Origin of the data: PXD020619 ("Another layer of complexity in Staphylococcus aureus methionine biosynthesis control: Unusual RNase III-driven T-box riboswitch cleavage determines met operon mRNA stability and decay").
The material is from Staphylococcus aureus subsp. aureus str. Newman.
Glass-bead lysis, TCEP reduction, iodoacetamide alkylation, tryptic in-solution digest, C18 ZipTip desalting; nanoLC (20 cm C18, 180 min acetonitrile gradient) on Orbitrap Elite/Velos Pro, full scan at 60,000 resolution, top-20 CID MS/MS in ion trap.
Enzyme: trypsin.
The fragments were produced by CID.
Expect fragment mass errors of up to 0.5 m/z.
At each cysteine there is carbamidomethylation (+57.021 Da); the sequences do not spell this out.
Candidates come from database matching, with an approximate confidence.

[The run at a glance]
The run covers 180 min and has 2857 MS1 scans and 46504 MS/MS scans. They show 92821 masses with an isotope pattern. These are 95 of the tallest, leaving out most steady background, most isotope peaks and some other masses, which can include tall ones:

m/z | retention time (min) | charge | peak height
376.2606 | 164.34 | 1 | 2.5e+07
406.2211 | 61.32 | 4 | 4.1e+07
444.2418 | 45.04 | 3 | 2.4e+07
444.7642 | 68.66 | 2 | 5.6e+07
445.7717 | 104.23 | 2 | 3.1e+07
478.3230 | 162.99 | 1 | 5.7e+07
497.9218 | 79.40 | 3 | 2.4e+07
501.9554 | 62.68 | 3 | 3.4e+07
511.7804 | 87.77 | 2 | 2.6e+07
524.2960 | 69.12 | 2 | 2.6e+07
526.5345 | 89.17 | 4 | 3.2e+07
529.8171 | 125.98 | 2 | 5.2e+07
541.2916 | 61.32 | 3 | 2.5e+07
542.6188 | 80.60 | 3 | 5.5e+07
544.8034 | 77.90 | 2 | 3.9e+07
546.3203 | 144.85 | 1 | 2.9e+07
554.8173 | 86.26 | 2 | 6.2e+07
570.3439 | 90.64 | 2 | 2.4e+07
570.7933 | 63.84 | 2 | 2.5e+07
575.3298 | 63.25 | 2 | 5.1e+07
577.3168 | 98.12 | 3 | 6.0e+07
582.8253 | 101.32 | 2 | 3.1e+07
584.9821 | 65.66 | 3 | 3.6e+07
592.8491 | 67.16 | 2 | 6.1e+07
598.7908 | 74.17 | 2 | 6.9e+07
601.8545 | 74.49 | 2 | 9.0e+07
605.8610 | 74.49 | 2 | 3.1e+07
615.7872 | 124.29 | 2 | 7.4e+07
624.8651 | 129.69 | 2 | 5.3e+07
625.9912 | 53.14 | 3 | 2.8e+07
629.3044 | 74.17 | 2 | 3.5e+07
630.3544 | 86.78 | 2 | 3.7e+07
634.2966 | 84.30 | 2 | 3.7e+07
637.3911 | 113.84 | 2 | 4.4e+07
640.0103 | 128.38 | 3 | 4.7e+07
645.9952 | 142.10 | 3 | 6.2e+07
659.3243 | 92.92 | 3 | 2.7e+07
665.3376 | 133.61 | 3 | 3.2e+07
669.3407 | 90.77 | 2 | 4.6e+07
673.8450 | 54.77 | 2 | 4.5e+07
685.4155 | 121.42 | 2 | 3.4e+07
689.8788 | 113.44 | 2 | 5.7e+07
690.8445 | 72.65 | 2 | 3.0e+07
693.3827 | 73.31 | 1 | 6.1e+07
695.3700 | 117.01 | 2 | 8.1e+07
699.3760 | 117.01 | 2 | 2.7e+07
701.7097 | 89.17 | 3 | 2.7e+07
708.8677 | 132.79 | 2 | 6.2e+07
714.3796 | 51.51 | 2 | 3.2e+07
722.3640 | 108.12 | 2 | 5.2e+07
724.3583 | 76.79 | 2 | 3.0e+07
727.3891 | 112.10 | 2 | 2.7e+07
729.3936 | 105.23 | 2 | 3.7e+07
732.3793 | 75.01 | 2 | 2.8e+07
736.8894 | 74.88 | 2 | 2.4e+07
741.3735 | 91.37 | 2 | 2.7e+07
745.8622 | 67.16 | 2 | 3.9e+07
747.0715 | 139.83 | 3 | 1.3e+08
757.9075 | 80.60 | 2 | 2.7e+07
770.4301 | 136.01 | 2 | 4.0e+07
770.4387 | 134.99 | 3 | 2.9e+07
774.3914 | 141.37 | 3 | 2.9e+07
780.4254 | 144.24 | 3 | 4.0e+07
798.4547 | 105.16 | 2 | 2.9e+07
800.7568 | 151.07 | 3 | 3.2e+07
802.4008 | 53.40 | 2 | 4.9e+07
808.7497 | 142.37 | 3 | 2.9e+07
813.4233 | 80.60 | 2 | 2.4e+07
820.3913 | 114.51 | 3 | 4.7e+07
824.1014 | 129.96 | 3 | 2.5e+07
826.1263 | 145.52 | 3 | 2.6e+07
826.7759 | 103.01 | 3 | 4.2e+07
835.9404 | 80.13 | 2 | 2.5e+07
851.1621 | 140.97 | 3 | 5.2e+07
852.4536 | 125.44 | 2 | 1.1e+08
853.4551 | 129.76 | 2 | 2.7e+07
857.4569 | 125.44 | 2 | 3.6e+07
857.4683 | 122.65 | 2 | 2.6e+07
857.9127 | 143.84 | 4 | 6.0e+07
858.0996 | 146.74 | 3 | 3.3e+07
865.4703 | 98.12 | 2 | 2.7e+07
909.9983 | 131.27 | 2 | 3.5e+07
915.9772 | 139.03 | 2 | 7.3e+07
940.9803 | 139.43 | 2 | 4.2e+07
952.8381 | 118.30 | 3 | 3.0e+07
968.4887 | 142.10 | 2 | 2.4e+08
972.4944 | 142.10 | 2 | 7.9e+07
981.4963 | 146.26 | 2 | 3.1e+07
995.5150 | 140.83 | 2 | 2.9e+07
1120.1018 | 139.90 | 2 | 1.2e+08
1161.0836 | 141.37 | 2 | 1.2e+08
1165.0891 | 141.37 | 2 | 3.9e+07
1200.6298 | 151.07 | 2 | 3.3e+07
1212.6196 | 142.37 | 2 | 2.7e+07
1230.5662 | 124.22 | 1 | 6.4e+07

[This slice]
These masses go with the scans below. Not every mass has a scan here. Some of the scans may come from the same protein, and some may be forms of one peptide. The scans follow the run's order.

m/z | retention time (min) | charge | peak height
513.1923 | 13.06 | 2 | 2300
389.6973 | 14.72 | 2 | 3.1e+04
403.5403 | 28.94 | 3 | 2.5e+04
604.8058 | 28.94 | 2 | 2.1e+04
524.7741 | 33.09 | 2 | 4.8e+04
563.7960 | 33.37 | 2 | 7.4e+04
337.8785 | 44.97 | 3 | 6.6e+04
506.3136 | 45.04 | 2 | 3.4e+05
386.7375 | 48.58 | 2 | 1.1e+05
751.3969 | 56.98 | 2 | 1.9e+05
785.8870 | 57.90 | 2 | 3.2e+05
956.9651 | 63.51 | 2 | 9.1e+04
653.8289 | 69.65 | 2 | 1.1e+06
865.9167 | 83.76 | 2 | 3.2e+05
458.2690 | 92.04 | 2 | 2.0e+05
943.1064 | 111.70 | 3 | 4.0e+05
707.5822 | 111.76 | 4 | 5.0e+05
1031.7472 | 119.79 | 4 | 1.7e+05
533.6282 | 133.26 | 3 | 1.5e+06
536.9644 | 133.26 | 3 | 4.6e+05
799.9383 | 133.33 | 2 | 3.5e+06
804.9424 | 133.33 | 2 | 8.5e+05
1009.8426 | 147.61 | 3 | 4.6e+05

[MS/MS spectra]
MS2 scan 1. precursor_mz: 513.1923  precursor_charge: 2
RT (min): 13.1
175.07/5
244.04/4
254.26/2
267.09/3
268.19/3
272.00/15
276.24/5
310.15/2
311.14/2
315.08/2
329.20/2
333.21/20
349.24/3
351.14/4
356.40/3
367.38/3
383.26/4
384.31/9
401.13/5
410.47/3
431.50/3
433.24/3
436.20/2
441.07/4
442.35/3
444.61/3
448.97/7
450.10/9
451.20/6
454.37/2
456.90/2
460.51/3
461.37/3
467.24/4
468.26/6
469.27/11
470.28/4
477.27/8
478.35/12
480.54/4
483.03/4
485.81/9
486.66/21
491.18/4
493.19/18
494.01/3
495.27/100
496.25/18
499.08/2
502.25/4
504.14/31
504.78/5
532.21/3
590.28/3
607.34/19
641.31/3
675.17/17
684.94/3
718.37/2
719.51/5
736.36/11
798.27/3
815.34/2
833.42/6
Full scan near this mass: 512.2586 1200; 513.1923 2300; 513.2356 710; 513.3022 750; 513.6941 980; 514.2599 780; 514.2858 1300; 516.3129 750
Candidate sequences:
- ECENCGTR	0.99
Fragment annotation: 175.07: y1, 272.00: b2-H2O, 276.24: y2, 333.21: y3, 401.13: b3-H2O, 493.19: y4, 494.01: y4 M+1, 504.14: precursor-H2O++, 590.28: y5-NH3, 607.34: y5, 675.17: b5-H2O, 718.37: y6-H2O, 736.36: y6

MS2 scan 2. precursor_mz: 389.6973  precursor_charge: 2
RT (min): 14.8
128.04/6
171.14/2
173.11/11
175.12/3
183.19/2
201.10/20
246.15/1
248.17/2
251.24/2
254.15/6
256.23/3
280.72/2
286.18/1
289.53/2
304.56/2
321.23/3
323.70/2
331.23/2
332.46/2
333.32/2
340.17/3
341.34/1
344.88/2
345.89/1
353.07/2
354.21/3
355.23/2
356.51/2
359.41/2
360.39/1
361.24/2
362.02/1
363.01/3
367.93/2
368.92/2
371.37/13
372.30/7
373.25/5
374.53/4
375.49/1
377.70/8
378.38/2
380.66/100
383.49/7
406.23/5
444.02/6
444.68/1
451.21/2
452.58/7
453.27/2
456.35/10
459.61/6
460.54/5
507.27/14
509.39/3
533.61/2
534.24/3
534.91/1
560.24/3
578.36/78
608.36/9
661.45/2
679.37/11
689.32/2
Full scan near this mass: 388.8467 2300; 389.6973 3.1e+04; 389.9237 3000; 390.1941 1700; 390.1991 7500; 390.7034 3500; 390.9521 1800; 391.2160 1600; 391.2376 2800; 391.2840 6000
Candidate sequences:
- VTATCAR	0.99
Fragment annotation: 173.11: a2, 175.12: y1, 183.19: b2-H2O, 201.10: b2, 340.17: y6++, 373.25: b4, 380.66: precursor-H2O++, 406.23: y3, 507.27: y4, 560.24: y5-H2O, 578.36: y5, 679.37: y6

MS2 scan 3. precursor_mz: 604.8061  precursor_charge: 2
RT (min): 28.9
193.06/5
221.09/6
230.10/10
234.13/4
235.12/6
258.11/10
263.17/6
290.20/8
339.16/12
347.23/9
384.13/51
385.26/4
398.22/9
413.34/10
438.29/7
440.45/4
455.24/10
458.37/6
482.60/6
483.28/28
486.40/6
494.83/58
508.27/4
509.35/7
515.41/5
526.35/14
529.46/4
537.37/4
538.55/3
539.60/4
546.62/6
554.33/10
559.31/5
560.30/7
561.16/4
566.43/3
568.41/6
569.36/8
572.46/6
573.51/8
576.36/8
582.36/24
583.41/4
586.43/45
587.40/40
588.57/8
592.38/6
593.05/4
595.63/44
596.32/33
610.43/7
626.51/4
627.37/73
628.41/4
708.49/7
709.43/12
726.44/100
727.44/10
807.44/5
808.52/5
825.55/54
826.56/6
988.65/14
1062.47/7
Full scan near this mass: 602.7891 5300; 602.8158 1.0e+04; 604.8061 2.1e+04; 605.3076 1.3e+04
Candidate sequences:
- GYYVVTQNHK	0.99
Fragment annotation: 193.06: a2, 221.09: b2, 384.13: b3, 385.26: b3 M+1, 398.22: y3, 413.34: y7++, 455.24: a4, 483.28: b4, 494.83: y8++, 508.27: y4-H2O, 509.35: y4-NH3, 526.35: y4, 554.33: a5, 576.36: y9++, 582.36: b5, 583.41: b5 M+1, 595.63: precursor-H2O++, 610.43: y5-NH3, 627.37: y5, 628.41: y5 M+1, 708.49: y6-H2O, 709.43: y6-NH3, 726.44: y6, 727.44: y6 M+1, 807.44: y7-H2O, 808.52: y7-NH3, 825.55: y7, 826.56: y7 M+1, 988.65: y8, 1062.47: b9

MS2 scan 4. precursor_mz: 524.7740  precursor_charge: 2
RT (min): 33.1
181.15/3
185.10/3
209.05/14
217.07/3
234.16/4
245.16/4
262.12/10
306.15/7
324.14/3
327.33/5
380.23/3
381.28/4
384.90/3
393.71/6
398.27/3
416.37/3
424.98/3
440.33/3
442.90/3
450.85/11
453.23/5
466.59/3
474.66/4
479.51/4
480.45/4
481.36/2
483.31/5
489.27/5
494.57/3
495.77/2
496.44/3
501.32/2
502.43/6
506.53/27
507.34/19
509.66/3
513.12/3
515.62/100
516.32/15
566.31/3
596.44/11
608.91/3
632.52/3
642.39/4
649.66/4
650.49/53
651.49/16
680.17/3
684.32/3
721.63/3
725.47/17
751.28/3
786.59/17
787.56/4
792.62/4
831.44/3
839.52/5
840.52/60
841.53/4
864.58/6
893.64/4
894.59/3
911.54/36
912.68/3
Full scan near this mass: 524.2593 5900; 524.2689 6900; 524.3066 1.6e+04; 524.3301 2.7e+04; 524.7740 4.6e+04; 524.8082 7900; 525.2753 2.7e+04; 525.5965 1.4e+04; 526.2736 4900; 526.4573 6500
Candidate sequences:
- HADELNAIR[Label:13C(6)15N(4)]	0.99
Fragment annotation: 181.15: a2, 185.10: y1, 209.05: b2, 306.15: b3-H2O, 324.14: b3, 453.23: b4, 483.31: y4, 515.62: precursor-H2O++, 566.31: b5, 596.44: y5, 725.47: y6, 840.52: y7, 841.53: y7 M+1, 864.58: b8, 911.54: y8, 912.68: y8 M+1

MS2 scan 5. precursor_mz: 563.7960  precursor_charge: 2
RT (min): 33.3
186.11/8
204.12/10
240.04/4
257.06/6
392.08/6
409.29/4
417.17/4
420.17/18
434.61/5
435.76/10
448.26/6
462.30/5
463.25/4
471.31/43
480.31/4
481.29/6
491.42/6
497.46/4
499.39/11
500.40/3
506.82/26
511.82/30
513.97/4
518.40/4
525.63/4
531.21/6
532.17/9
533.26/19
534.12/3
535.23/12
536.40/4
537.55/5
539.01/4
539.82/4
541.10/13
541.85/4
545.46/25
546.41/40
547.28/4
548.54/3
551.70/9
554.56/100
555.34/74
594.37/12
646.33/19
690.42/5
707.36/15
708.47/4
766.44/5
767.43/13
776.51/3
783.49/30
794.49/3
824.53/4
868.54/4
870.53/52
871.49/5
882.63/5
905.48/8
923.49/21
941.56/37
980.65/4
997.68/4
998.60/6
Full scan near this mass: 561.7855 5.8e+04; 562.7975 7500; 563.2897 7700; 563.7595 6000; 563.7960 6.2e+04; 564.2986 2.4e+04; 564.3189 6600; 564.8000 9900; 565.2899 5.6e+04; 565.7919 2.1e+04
Candidate sequences:
- NAASHLLSEGK	0.99
Fragment annotation: 186.11: b2, 204.12: y2, 240.04: b3-NH3, 257.06: b3, 420.17: y4, 435.76: y8++, 471.31: y9++, 481.29: b5, 506.82: y10++, 533.26: y5, 534.12: y5 M+1, 554.56: precursor-H2O++, 594.37: b6, 646.33: y6, 690.42: b7-NH3, 707.36: b7, 708.47: b7 M+1, 776.51: b8-H2O, 783.49: y7, 794.49: b8, 870.53: y8, 871.49: y8 M+1, 905.48: b9-H2O, 923.49: b9, 941.56: y9

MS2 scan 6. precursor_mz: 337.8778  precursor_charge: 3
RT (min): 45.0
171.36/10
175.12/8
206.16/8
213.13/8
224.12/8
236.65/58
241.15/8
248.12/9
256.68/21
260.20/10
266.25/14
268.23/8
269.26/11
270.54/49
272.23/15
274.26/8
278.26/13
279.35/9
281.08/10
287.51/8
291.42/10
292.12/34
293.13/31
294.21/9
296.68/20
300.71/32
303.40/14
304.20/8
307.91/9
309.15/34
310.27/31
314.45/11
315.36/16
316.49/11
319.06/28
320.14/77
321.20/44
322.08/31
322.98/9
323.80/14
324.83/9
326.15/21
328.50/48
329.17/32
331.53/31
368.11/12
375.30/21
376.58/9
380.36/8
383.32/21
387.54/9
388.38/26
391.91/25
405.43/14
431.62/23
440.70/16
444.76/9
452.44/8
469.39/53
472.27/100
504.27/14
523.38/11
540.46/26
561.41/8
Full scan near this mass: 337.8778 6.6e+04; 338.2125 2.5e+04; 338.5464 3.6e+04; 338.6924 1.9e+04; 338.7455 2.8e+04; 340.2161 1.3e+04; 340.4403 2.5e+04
Candidate sequences:
- KILNAPDLK	0.95
Fragment annotation: 224.12: b2-H2O, 236.65: y4++, 260.20: y2, 272.23: y5++, 329.17: y6++, 375.30: y3, 452.44: b4-NH3, 469.39: b4, 472.27: y4, 540.46: b5

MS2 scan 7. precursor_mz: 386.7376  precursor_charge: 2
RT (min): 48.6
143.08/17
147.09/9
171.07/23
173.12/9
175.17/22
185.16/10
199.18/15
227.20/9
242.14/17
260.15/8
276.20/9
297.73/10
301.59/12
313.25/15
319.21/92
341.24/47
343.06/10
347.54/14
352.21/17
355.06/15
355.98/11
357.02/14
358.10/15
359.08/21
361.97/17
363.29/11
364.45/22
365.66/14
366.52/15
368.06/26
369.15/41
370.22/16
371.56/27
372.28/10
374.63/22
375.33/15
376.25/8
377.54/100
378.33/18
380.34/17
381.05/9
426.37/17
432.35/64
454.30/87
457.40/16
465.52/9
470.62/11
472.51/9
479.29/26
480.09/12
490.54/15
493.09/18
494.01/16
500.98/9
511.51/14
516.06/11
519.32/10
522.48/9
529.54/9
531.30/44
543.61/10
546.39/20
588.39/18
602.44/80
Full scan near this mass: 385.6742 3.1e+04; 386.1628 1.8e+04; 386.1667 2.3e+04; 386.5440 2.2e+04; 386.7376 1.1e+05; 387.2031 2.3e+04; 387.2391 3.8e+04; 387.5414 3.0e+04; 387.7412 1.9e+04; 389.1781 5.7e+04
Candidate sequences:
- GIAVLGSR	0.99
Fragment annotation: 143.08: a2, 171.07: b2, 175.17: y1, 242.14: b3, 319.21: y3, 341.24: b4, 377.54: precursor-H2O++, 432.35: y4, 454.30: b5, 531.30: y5, 602.44: y6

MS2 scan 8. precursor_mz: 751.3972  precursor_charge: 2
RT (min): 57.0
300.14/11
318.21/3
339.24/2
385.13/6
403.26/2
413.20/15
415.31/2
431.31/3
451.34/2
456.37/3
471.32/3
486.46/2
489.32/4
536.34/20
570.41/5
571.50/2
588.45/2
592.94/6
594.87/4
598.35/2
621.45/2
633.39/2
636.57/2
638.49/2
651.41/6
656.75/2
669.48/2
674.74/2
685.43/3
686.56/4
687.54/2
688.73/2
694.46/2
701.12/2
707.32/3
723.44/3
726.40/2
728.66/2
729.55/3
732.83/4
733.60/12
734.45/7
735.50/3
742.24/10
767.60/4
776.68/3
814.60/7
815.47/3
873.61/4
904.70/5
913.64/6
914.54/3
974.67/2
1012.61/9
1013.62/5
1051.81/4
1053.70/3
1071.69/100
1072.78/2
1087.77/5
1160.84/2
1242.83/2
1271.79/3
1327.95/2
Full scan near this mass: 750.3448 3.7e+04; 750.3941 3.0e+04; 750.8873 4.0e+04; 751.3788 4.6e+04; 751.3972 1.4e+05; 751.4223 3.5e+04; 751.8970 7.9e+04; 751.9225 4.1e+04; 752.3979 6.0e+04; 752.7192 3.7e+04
Candidate sequences:
- TESIPTGNNVTQLK	0.99
Fragment annotation: 300.14: b3-H2O, 318.21: b3, 403.26: a4, 413.20: b4-H2O, 431.31: b4, 471.32: y4-H2O, 489.32: y4, 536.34: y10++, 570.41: y5-H2O, 588.45: y5, 592.94: y11++, 636.57: y12++, 685.43: y6-NH3, 686.56: b7, 687.54: b7 M+1, 742.24: precursor-H2O++, 873.61: y8, 914.54: b9, 974.67: y9, 1013.62: b10, 1053.70: y10-H2O, 1071.69: y10, 1072.78: y10 M+1, 1242.83: b12, 1271.79: y12

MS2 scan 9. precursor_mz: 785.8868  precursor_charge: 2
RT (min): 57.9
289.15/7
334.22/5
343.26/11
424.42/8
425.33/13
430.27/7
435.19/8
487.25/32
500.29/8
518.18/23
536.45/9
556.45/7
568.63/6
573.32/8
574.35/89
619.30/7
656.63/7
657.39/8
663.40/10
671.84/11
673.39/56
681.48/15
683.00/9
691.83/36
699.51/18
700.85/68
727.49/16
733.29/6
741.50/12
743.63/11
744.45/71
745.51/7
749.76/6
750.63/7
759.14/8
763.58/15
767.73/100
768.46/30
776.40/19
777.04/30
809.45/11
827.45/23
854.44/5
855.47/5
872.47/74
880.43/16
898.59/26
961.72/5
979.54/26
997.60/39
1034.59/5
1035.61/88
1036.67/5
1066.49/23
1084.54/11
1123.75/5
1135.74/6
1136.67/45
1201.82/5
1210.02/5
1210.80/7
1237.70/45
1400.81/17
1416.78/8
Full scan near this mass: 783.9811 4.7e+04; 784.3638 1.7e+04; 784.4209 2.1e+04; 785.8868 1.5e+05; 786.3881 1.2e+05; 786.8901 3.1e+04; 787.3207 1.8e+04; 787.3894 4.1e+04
Candidate sequences:
- VAYTTYQAVSGSGMK[Label:13C(6)15N(2)]	0.99
Fragment annotation: 334.22: b3, 343.26: y3, 430.27: y4, 435.19: b4, 487.25: y5, 536.45: b5, 556.45: y6-H2O, 574.35: y6, 619.30: y12++, 673.39: y7, 681.48: b6-H2O, 699.51: b6, 700.85: y13++, 727.49: y8-NH3 or y14-H2O++, 744.45: y8, 745.51: y8 M+1, 777.04: precursor-H2O++, 809.45: b7-H2O, 827.45: b7, 854.44: y9-H2O, 872.47: y9, 880.43: b8-H2O, 898.59: b8, 979.54: b9-H2O, 997.60: b9, 1035.61: y10, 1036.67: y10 M+1, 1084.54: b10, 1123.75: b11-H2O, 1136.67: y11, 1210.80: b12-H2O, 1237.70: y12, 1400.81: y13, 1416.78: b14

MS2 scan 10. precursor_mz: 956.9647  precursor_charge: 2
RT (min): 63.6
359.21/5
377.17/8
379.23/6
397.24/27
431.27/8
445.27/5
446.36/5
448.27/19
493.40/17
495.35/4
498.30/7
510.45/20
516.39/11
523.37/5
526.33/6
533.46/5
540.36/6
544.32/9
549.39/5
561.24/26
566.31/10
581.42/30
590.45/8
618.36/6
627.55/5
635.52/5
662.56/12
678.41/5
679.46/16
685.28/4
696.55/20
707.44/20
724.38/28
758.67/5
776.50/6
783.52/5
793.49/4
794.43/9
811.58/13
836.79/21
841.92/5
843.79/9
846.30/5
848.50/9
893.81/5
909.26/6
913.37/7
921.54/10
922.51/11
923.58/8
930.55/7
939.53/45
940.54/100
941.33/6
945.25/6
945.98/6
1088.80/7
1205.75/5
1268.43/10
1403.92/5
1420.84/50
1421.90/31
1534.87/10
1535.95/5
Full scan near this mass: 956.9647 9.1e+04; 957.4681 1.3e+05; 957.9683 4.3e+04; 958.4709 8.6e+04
Candidate sequences:
- AGLHNPPMEDAAYTNIAK	0.90
Fragment annotation: 379.23: b4, 445.27: y4, 493.40: b5, 590.45: b6, 662.56: y12++, 836.79: y15++, 848.50: b16++, 921.54: y17++, 930.55: b9-NH3, 1420.84: y13, 1421.90: y13 M+1, 1534.87: y14, 1535.95: y14 M+1

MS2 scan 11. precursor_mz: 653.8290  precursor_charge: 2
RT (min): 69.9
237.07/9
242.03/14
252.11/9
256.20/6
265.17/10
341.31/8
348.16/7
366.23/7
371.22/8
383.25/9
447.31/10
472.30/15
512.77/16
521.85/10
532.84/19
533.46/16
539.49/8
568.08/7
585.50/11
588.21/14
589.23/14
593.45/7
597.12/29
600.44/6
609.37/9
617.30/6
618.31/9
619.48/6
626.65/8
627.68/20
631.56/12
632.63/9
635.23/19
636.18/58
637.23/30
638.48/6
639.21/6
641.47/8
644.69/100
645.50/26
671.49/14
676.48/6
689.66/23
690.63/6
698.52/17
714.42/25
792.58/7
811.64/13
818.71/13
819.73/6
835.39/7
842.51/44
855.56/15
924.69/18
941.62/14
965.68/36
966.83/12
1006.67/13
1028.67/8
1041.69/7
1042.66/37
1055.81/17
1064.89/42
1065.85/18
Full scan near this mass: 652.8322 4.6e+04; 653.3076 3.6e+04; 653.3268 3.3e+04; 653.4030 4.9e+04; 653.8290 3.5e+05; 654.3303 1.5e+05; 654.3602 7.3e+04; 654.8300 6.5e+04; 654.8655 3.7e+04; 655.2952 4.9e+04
Candidate sequences:
- TYTVQELTDAR[Label:13C(6)15N(4)]	0.99
Fragment annotation: 237.07: a2, 256.20: y2, 265.17: b2, 348.16: b3-H2O, 366.23: b3, 371.22: y3, 447.31: b4-H2O, 472.30: y4, 521.85: y9++, 585.50: y5, 593.45: b5, 644.69: precursor-H2O++, 714.42: y6, 835.39: b7, 842.51: y7, 941.62: y8, 1042.66: y9

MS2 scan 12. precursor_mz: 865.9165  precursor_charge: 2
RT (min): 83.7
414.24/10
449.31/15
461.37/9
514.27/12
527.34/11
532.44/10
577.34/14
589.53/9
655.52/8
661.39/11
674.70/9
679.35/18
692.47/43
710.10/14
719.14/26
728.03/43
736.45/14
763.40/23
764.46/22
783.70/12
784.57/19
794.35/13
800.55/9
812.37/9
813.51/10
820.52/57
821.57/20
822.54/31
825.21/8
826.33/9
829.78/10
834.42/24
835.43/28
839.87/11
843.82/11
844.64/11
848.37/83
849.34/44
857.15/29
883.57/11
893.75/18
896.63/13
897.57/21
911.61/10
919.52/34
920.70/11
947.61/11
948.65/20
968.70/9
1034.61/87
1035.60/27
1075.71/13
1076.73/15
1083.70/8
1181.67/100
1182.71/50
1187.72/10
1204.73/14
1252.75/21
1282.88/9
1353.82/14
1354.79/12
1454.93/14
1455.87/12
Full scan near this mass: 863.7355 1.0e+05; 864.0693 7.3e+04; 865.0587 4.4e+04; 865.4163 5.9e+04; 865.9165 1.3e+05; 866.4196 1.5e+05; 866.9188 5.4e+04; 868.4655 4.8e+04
Candidate sequences:
- IYTTAFDVQDQTYR[Label:13C(6)15N(4)]	0.99
Fragment annotation: 449.31: y3, 461.37: b4-H2O, 532.44: b5-H2O, 577.34: y4, 692.47: y5, 728.03: y12++, 812.37: b7, 820.52: y6, 821.57: y6 M+1, 857.15: precursor-H2O++, 883.57: a8, 911.61: b8, 919.52: y7, 920.70: y7 M+1, 1034.61: y8, 1035.60: y8 M+1, 1181.67: y9, 1182.71: y9 M+1, 1252.75: y10, 1353.82: y11, 1354.79: y11 M+1, 1454.93: y12, 1455.87: y12 M+1

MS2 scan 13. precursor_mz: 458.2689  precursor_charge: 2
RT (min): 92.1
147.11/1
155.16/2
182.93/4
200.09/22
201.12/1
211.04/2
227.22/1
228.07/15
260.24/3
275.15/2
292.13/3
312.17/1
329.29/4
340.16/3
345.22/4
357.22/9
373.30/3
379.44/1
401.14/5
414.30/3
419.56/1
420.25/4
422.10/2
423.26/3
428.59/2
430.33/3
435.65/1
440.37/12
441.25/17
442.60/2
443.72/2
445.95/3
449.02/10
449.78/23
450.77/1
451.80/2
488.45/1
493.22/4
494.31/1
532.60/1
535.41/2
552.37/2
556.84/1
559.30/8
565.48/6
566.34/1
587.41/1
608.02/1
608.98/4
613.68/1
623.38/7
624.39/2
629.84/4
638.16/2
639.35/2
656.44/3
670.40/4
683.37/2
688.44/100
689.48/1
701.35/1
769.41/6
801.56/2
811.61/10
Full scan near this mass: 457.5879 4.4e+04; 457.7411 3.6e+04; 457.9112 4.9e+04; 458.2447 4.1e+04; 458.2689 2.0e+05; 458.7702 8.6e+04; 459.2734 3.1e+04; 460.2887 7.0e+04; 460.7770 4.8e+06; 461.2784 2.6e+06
Candidate sequences:
- NIEWLIK	0.99
Fragment annotation: 200.09: a2, 211.04: b2-NH3, 228.07: b2, 260.24: y2, 329.29: a3, 340.16: b3-NH3, 357.22: b3, 373.30: y3, 449.02: precursor-H2O++, 559.30: y4, 656.44: b5, 670.40: y5-H2O, 688.44: y5, 689.48: y5 M+1, 769.41: b6

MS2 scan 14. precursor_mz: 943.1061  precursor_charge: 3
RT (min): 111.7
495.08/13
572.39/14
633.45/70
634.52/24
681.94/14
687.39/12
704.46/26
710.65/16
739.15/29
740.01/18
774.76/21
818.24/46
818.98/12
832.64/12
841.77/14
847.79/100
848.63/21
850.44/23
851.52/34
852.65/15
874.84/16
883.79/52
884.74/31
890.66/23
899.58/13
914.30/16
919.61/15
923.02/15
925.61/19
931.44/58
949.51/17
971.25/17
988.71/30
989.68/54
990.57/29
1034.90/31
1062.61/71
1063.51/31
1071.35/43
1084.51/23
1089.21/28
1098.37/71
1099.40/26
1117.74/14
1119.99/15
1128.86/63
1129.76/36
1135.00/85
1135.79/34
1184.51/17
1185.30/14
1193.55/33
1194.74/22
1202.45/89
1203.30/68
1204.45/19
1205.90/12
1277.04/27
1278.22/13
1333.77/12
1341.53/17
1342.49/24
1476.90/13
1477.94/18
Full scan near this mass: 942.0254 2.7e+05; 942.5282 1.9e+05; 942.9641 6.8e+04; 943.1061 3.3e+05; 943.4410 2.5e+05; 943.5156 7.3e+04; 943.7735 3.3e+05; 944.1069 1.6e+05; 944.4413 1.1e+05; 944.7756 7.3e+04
Candidate sequences:
- ASEHFDYVLMSAGGGTSEHFAPLFEK	0.99
Fragment annotation: 495.08: y8++, 572.39: b5, 633.45: y5, 634.52: y5 M+1, 681.94: y12++, 687.39: b6, 704.46: y6, 710.65: y13++, 739.15: y14++, 774.76: y15++, 818.24: y16++, 847.79: y23+++, 850.44: b7, 851.52: y7, 852.65: y7 M+1, 883.79: y17++, 890.66: y24+++, 919.61: y25+++, 931.44: b8-H2O, 949.51: b8, 989.68: y19++, 1062.61: b9 or b20++, 1071.35: y20++, 1089.21: b21-H2O++, 1098.37: b21++, 1117.74: y9, 1128.86: y21++, 1193.55: b10, 1194.74: b10 M+1, 1202.45: y22++, 1341.53: b25++, 1476.90: y14

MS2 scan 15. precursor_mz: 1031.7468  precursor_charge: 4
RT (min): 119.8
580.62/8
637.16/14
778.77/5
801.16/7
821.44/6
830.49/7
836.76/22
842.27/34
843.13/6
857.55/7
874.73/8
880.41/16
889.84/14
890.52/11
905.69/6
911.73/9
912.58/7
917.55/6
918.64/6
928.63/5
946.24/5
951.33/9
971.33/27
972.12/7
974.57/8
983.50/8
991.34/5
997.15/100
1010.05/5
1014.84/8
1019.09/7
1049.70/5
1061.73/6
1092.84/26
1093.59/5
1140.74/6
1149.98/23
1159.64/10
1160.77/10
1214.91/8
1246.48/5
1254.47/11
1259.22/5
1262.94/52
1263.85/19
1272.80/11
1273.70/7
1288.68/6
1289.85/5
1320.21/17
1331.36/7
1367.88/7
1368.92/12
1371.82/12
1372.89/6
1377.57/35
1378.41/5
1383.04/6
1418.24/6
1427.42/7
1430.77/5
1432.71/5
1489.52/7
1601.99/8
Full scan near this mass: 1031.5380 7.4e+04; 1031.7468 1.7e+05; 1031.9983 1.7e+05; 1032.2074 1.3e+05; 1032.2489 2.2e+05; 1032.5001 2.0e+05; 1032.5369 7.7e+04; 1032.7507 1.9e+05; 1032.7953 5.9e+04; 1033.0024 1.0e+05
Candidate sequences:
- ALFDQDDRVVLVDNPENNEYPMAINSTNKDEVFVGR	0.90
Fragment annotation: 637.16: b11++, 801.16: b14++, 821.44: y7, 842.27: y22+++, 880.41: y23+++, 889.84: y16++, 971.33: b17++ or y17++, 1092.84: y19++ or b19++, 1149.98: y20++, 1159.64: b10, 1262.94: y22++, 1272.80: b11, 1273.70: b11 M+1, 1371.82: b12, 1372.89: b12 M+1, 1377.57: y24++

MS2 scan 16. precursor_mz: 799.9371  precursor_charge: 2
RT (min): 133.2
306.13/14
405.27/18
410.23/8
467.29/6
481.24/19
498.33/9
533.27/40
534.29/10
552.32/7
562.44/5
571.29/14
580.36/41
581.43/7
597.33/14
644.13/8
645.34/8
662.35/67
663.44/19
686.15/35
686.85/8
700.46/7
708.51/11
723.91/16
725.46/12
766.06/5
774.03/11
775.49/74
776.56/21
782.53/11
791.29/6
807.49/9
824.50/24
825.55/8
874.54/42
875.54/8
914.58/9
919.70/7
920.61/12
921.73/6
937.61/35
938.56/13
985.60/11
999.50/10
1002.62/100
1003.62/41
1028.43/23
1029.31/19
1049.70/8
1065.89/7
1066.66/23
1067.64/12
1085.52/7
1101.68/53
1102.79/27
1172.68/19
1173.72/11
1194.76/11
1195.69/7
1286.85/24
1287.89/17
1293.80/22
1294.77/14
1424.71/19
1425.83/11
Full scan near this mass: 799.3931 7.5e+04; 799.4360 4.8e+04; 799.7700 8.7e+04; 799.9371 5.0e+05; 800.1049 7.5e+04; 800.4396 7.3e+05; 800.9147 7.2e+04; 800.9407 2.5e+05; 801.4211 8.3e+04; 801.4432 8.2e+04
Candidate sequences:
- GAALNAVQVLEQVMR	0.99
Fragment annotation: 306.13: y2, 405.27: y3, 410.23: b5-NH3, 481.24: b6-NH3, 498.33: b6, 533.27: y4, 534.29: y4 M+1, 580.36: b7-NH3, 581.43: b7-NH3 M+1, 597.33: b7, 644.13: y11++, 662.35: y5, 663.44: y5 M+1, 700.46: y12++, 708.51: b8-NH3, 725.46: b8, 775.49: y6, 776.56: y6 M+1, 807.49: b9-NH3, 824.50: b9, 825.55: b9 M+1, 874.54: y7, 875.54: y7 M+1, 919.70: b10-H2O, 920.61: b10-NH3, 921.73: b10-NH3 M+1, 937.61: b10, 938.56: b10 M+1, 985.60: y8-NH3, 1002.62: y8, 1003.62: y8 M+1, 1049.70: b11-NH3, 1066.66: b11, 1067.64: b11 M+1, 1101.68: y9, 1102.79: y9 M+1, 1172.68: y10, 1173.72: y10 M+1, 1194.76: b12, 1195.69: b12 M+1, 1286.85: y11, 1287.89: y11 M+1, 1293.80: b13, 1294.77: b13 M+1, 1424.71: b14, 1425.83: b14 M+1

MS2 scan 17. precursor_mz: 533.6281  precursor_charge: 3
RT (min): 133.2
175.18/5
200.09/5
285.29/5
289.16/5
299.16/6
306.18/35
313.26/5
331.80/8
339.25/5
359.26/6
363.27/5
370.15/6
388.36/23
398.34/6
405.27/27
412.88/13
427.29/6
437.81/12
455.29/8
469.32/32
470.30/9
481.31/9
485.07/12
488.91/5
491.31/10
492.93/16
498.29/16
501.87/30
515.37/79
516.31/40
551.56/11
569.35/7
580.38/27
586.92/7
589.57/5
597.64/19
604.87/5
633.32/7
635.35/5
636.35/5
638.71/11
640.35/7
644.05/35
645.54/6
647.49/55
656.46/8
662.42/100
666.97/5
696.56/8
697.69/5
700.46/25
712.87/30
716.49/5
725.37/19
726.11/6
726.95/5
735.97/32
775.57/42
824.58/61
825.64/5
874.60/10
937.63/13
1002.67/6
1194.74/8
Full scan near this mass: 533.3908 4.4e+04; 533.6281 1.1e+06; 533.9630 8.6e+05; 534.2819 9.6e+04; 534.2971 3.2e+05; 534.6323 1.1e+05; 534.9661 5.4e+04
Same neutral mass as scan 16, at another charge and at about the same time. Shared peaks include that scan's y2, y3, y5, y6, y7, y8, y11++ and y12++.
Candidate sequences:
- GAALNAVQVLEQVMR	0.99
Fragment annotation: 175.18: y1, 200.09: b3, 285.29: a4, 289.16: y2-NH3, 299.16: b7++, 306.18: y2, 313.26: b4, 331.80: y5++, 363.27: b8++, 388.36: y6++ or y3-NH3, 405.27: y3, 412.88: b9++, 427.29: b5, 437.81: y7++, 469.32: b10++, 481.31: b6-NH3, 492.93: y8-H2O++, 498.29: b6, 501.87: y8++, 515.37: y4-H2O, 551.56: y9++, 580.38: b7-NH3, 586.92: y10++, 638.71: b13-H2O++, 644.05: y11++, 647.49: b13++, 662.42: y5, 700.46: y12++, 712.87: b14++, 725.37: b8, 735.97: y13++, 775.57: y6, 824.58: b9, 825.64: b9 M+1, 874.60: y7, 937.63: b10, 1002.67: y8, 1194.74: b12

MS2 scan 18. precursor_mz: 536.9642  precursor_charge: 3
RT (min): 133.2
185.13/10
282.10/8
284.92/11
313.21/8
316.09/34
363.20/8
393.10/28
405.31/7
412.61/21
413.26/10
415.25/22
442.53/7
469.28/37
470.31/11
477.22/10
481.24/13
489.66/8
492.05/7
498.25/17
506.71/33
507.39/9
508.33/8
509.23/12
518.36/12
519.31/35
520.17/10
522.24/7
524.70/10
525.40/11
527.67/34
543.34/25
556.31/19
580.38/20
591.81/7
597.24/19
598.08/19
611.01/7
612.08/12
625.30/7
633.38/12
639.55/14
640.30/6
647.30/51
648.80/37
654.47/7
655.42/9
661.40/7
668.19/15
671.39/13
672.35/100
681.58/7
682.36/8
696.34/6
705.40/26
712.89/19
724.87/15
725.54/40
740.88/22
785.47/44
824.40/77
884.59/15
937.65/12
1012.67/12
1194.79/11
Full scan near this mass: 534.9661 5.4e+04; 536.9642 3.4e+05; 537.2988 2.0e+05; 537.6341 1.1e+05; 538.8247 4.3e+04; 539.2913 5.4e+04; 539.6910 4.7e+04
Against scan 17, the neutral mass is about 10.01 Da heavier. Shared peaks include that scan's b8++, b9, b9++, b10, b10++, b12, b13++ and b14++. Shifted by that mass: scan 17's y1 to 185.13, y2 to 316.09, y3 to 415.25, y5 to 672.35, y6 to 785.47.
Candidate sequences:
- GAALNAVQVLEQVMR[Label:13C(6)15N(4)]	0.99
Fragment annotation: 185.13: y1, 313.21: b4, 316.09: y2, 363.20: b8++, 412.61: b9++, 415.25: y3, 469.28: b10++, 481.24: b6-NH3, 498.25: b6, 506.71: y8++, 543.34: y4, 556.31: y9++, 591.81: y10++, 597.24: b7, 598.08: b12++, 647.30: b13++, 648.80: y11++, 654.47: y5-H2O, 655.42: y5-NH3, 672.35: y5, 696.34: y12-H2O++, 705.40: y12++, 712.89: b14++, 725.54: b8, 740.88: y13++, 785.47: y6, 824.40: b9, 884.59: y7, 937.65: b10, 1012.67: y8, 1194.79: b12

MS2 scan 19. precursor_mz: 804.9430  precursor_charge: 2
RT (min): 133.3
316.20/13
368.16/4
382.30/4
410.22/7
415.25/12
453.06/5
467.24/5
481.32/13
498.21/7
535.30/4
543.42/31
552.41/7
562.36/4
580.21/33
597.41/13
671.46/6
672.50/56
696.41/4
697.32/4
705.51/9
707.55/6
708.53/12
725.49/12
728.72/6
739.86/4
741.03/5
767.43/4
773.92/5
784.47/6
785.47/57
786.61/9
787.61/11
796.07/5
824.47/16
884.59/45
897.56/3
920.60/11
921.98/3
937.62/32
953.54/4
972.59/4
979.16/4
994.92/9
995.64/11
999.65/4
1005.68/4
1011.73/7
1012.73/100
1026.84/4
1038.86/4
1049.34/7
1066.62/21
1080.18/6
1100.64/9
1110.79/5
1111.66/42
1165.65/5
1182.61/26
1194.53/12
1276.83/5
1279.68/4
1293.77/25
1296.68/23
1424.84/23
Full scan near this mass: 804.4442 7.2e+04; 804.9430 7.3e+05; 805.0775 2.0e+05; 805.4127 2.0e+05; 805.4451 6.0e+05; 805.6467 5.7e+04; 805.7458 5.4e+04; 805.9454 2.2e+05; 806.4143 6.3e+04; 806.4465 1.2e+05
The same neutral mass as scan 18, at another charge and at about the same time. Shared peaks include scan 18's y3, y4, y5, y6, y7, y8, y12++ and y13++.
Candidate sequences:
- GAALNAVQVLEQVMR[Label:13C(6)15N(4)]	0.99
Fragment annotation: 316.20: y2, 410.22: b5-NH3, 415.25: y3, 481.32: b6-NH3, 543.42: y4, 597.41: b7, 672.50: y5, 705.51: y12++, 707.55: b8-H2O, 708.53: b8-NH3, 725.49: b8, 741.03: y13++, 785.47: y6, 786.61: y6 M+1, 796.07: precursor-H2O++, 824.47: b9, 884.59: y7, 920.60: b10-NH3, 937.62: b10, 995.64: y8-NH3, 1012.73: y8, 1066.62: b11, 1111.66: y9, 1165.65: y10-NH3, 1182.61: y10, 1276.83: b13-NH3, 1279.68: y11-NH3, 1293.77: b13, 1296.68: y11, 1424.84: b14

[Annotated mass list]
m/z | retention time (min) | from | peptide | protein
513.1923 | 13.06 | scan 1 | ECENCGTR | nrdR
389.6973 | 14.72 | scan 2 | VTATCAR | asd
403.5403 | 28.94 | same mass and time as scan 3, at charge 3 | GYYVVTQNHK | sspP
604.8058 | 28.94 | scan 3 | GYYVVTQNHK | sspP
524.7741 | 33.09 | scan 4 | HADELNAIR[Label:13C(6)15N(4)] | nrdR
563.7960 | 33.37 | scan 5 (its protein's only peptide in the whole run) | NAASHLLSEGK | mnaA (rests on one peptide)
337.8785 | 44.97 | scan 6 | KILNAPDLK | asd
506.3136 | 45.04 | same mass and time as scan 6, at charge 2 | KILNAPDLK | asd
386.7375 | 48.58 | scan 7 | GIAVLGSR | sspP
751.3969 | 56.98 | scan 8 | TESIPTGNNVTQLK | sspP
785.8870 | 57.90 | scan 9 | VAYTTYQAVSGSGMK[Label:13C(6)15N(2)] | asd
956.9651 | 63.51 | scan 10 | AGLHNPPMEDAAYTNIAK | Acyl-CoA dehydrogenase (A0AAN1ZR67)
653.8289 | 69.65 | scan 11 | TYTVQELTDAR[Label:13C(6)15N(4)] | asd
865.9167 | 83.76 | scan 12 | IYTTAFDVQDQTYR[Label:13C(6)15N(4)] | ampA
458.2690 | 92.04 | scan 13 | NIEWLIK | Acyl-CoA dehydrogenase (A0AAN1ZR67)
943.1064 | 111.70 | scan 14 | ASEHFDYVLMSAGGGTSEHFAPLFEK | asd
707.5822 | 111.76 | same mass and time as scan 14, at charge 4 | ASEHFDYVLMSAGGGTSEHFAPLFEK | asd
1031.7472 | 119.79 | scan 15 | ALFDQDDRVVLVDNPENNEYPMAINSTNKDEVFVGR | asd
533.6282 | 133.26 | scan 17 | GAALNAVQVLEQVMR | asd
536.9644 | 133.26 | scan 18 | GAALNAVQVLEQVMR[Label:13C(6)15N(4)] | asd
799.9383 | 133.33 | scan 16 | GAALNAVQVLEQVMR | asd
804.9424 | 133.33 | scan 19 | GAALNAVQVLEQVMR[Label:13C(6)15N(4)] | asd
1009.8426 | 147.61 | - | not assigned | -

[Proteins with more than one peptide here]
- Scans 1 and 4: 2 peptides of Transcriptional repressor NrdR (nrdR, A6QHL9). These scans cover residues 18-26 and 30-37 of its 156 residues.
- Scans 2, 6, 9, 11, 14, 15, 16, 17, 18 and 19: 7 peptides of Aspartate-semialdehyde dehydrogenase (asd, A0A0H3KGC8). These scans cover residues 50-86, 147-161, 211-226, 252-287 and 310-324 of its 329 residues.
- Scans 3, 7 and 8: 3 peptides of Staphopain A (sspP, P65825). These scans cover residues 156-165, 183-196 and 316-323 of its 388 residues.
- Scans 10 and 13: 2 peptides of Acyl-CoA dehydrogenase (SAMEA4552975_02142, A0AAN1ZR67). These scans cover residues 76-82 and 391-408 of its 414 residues.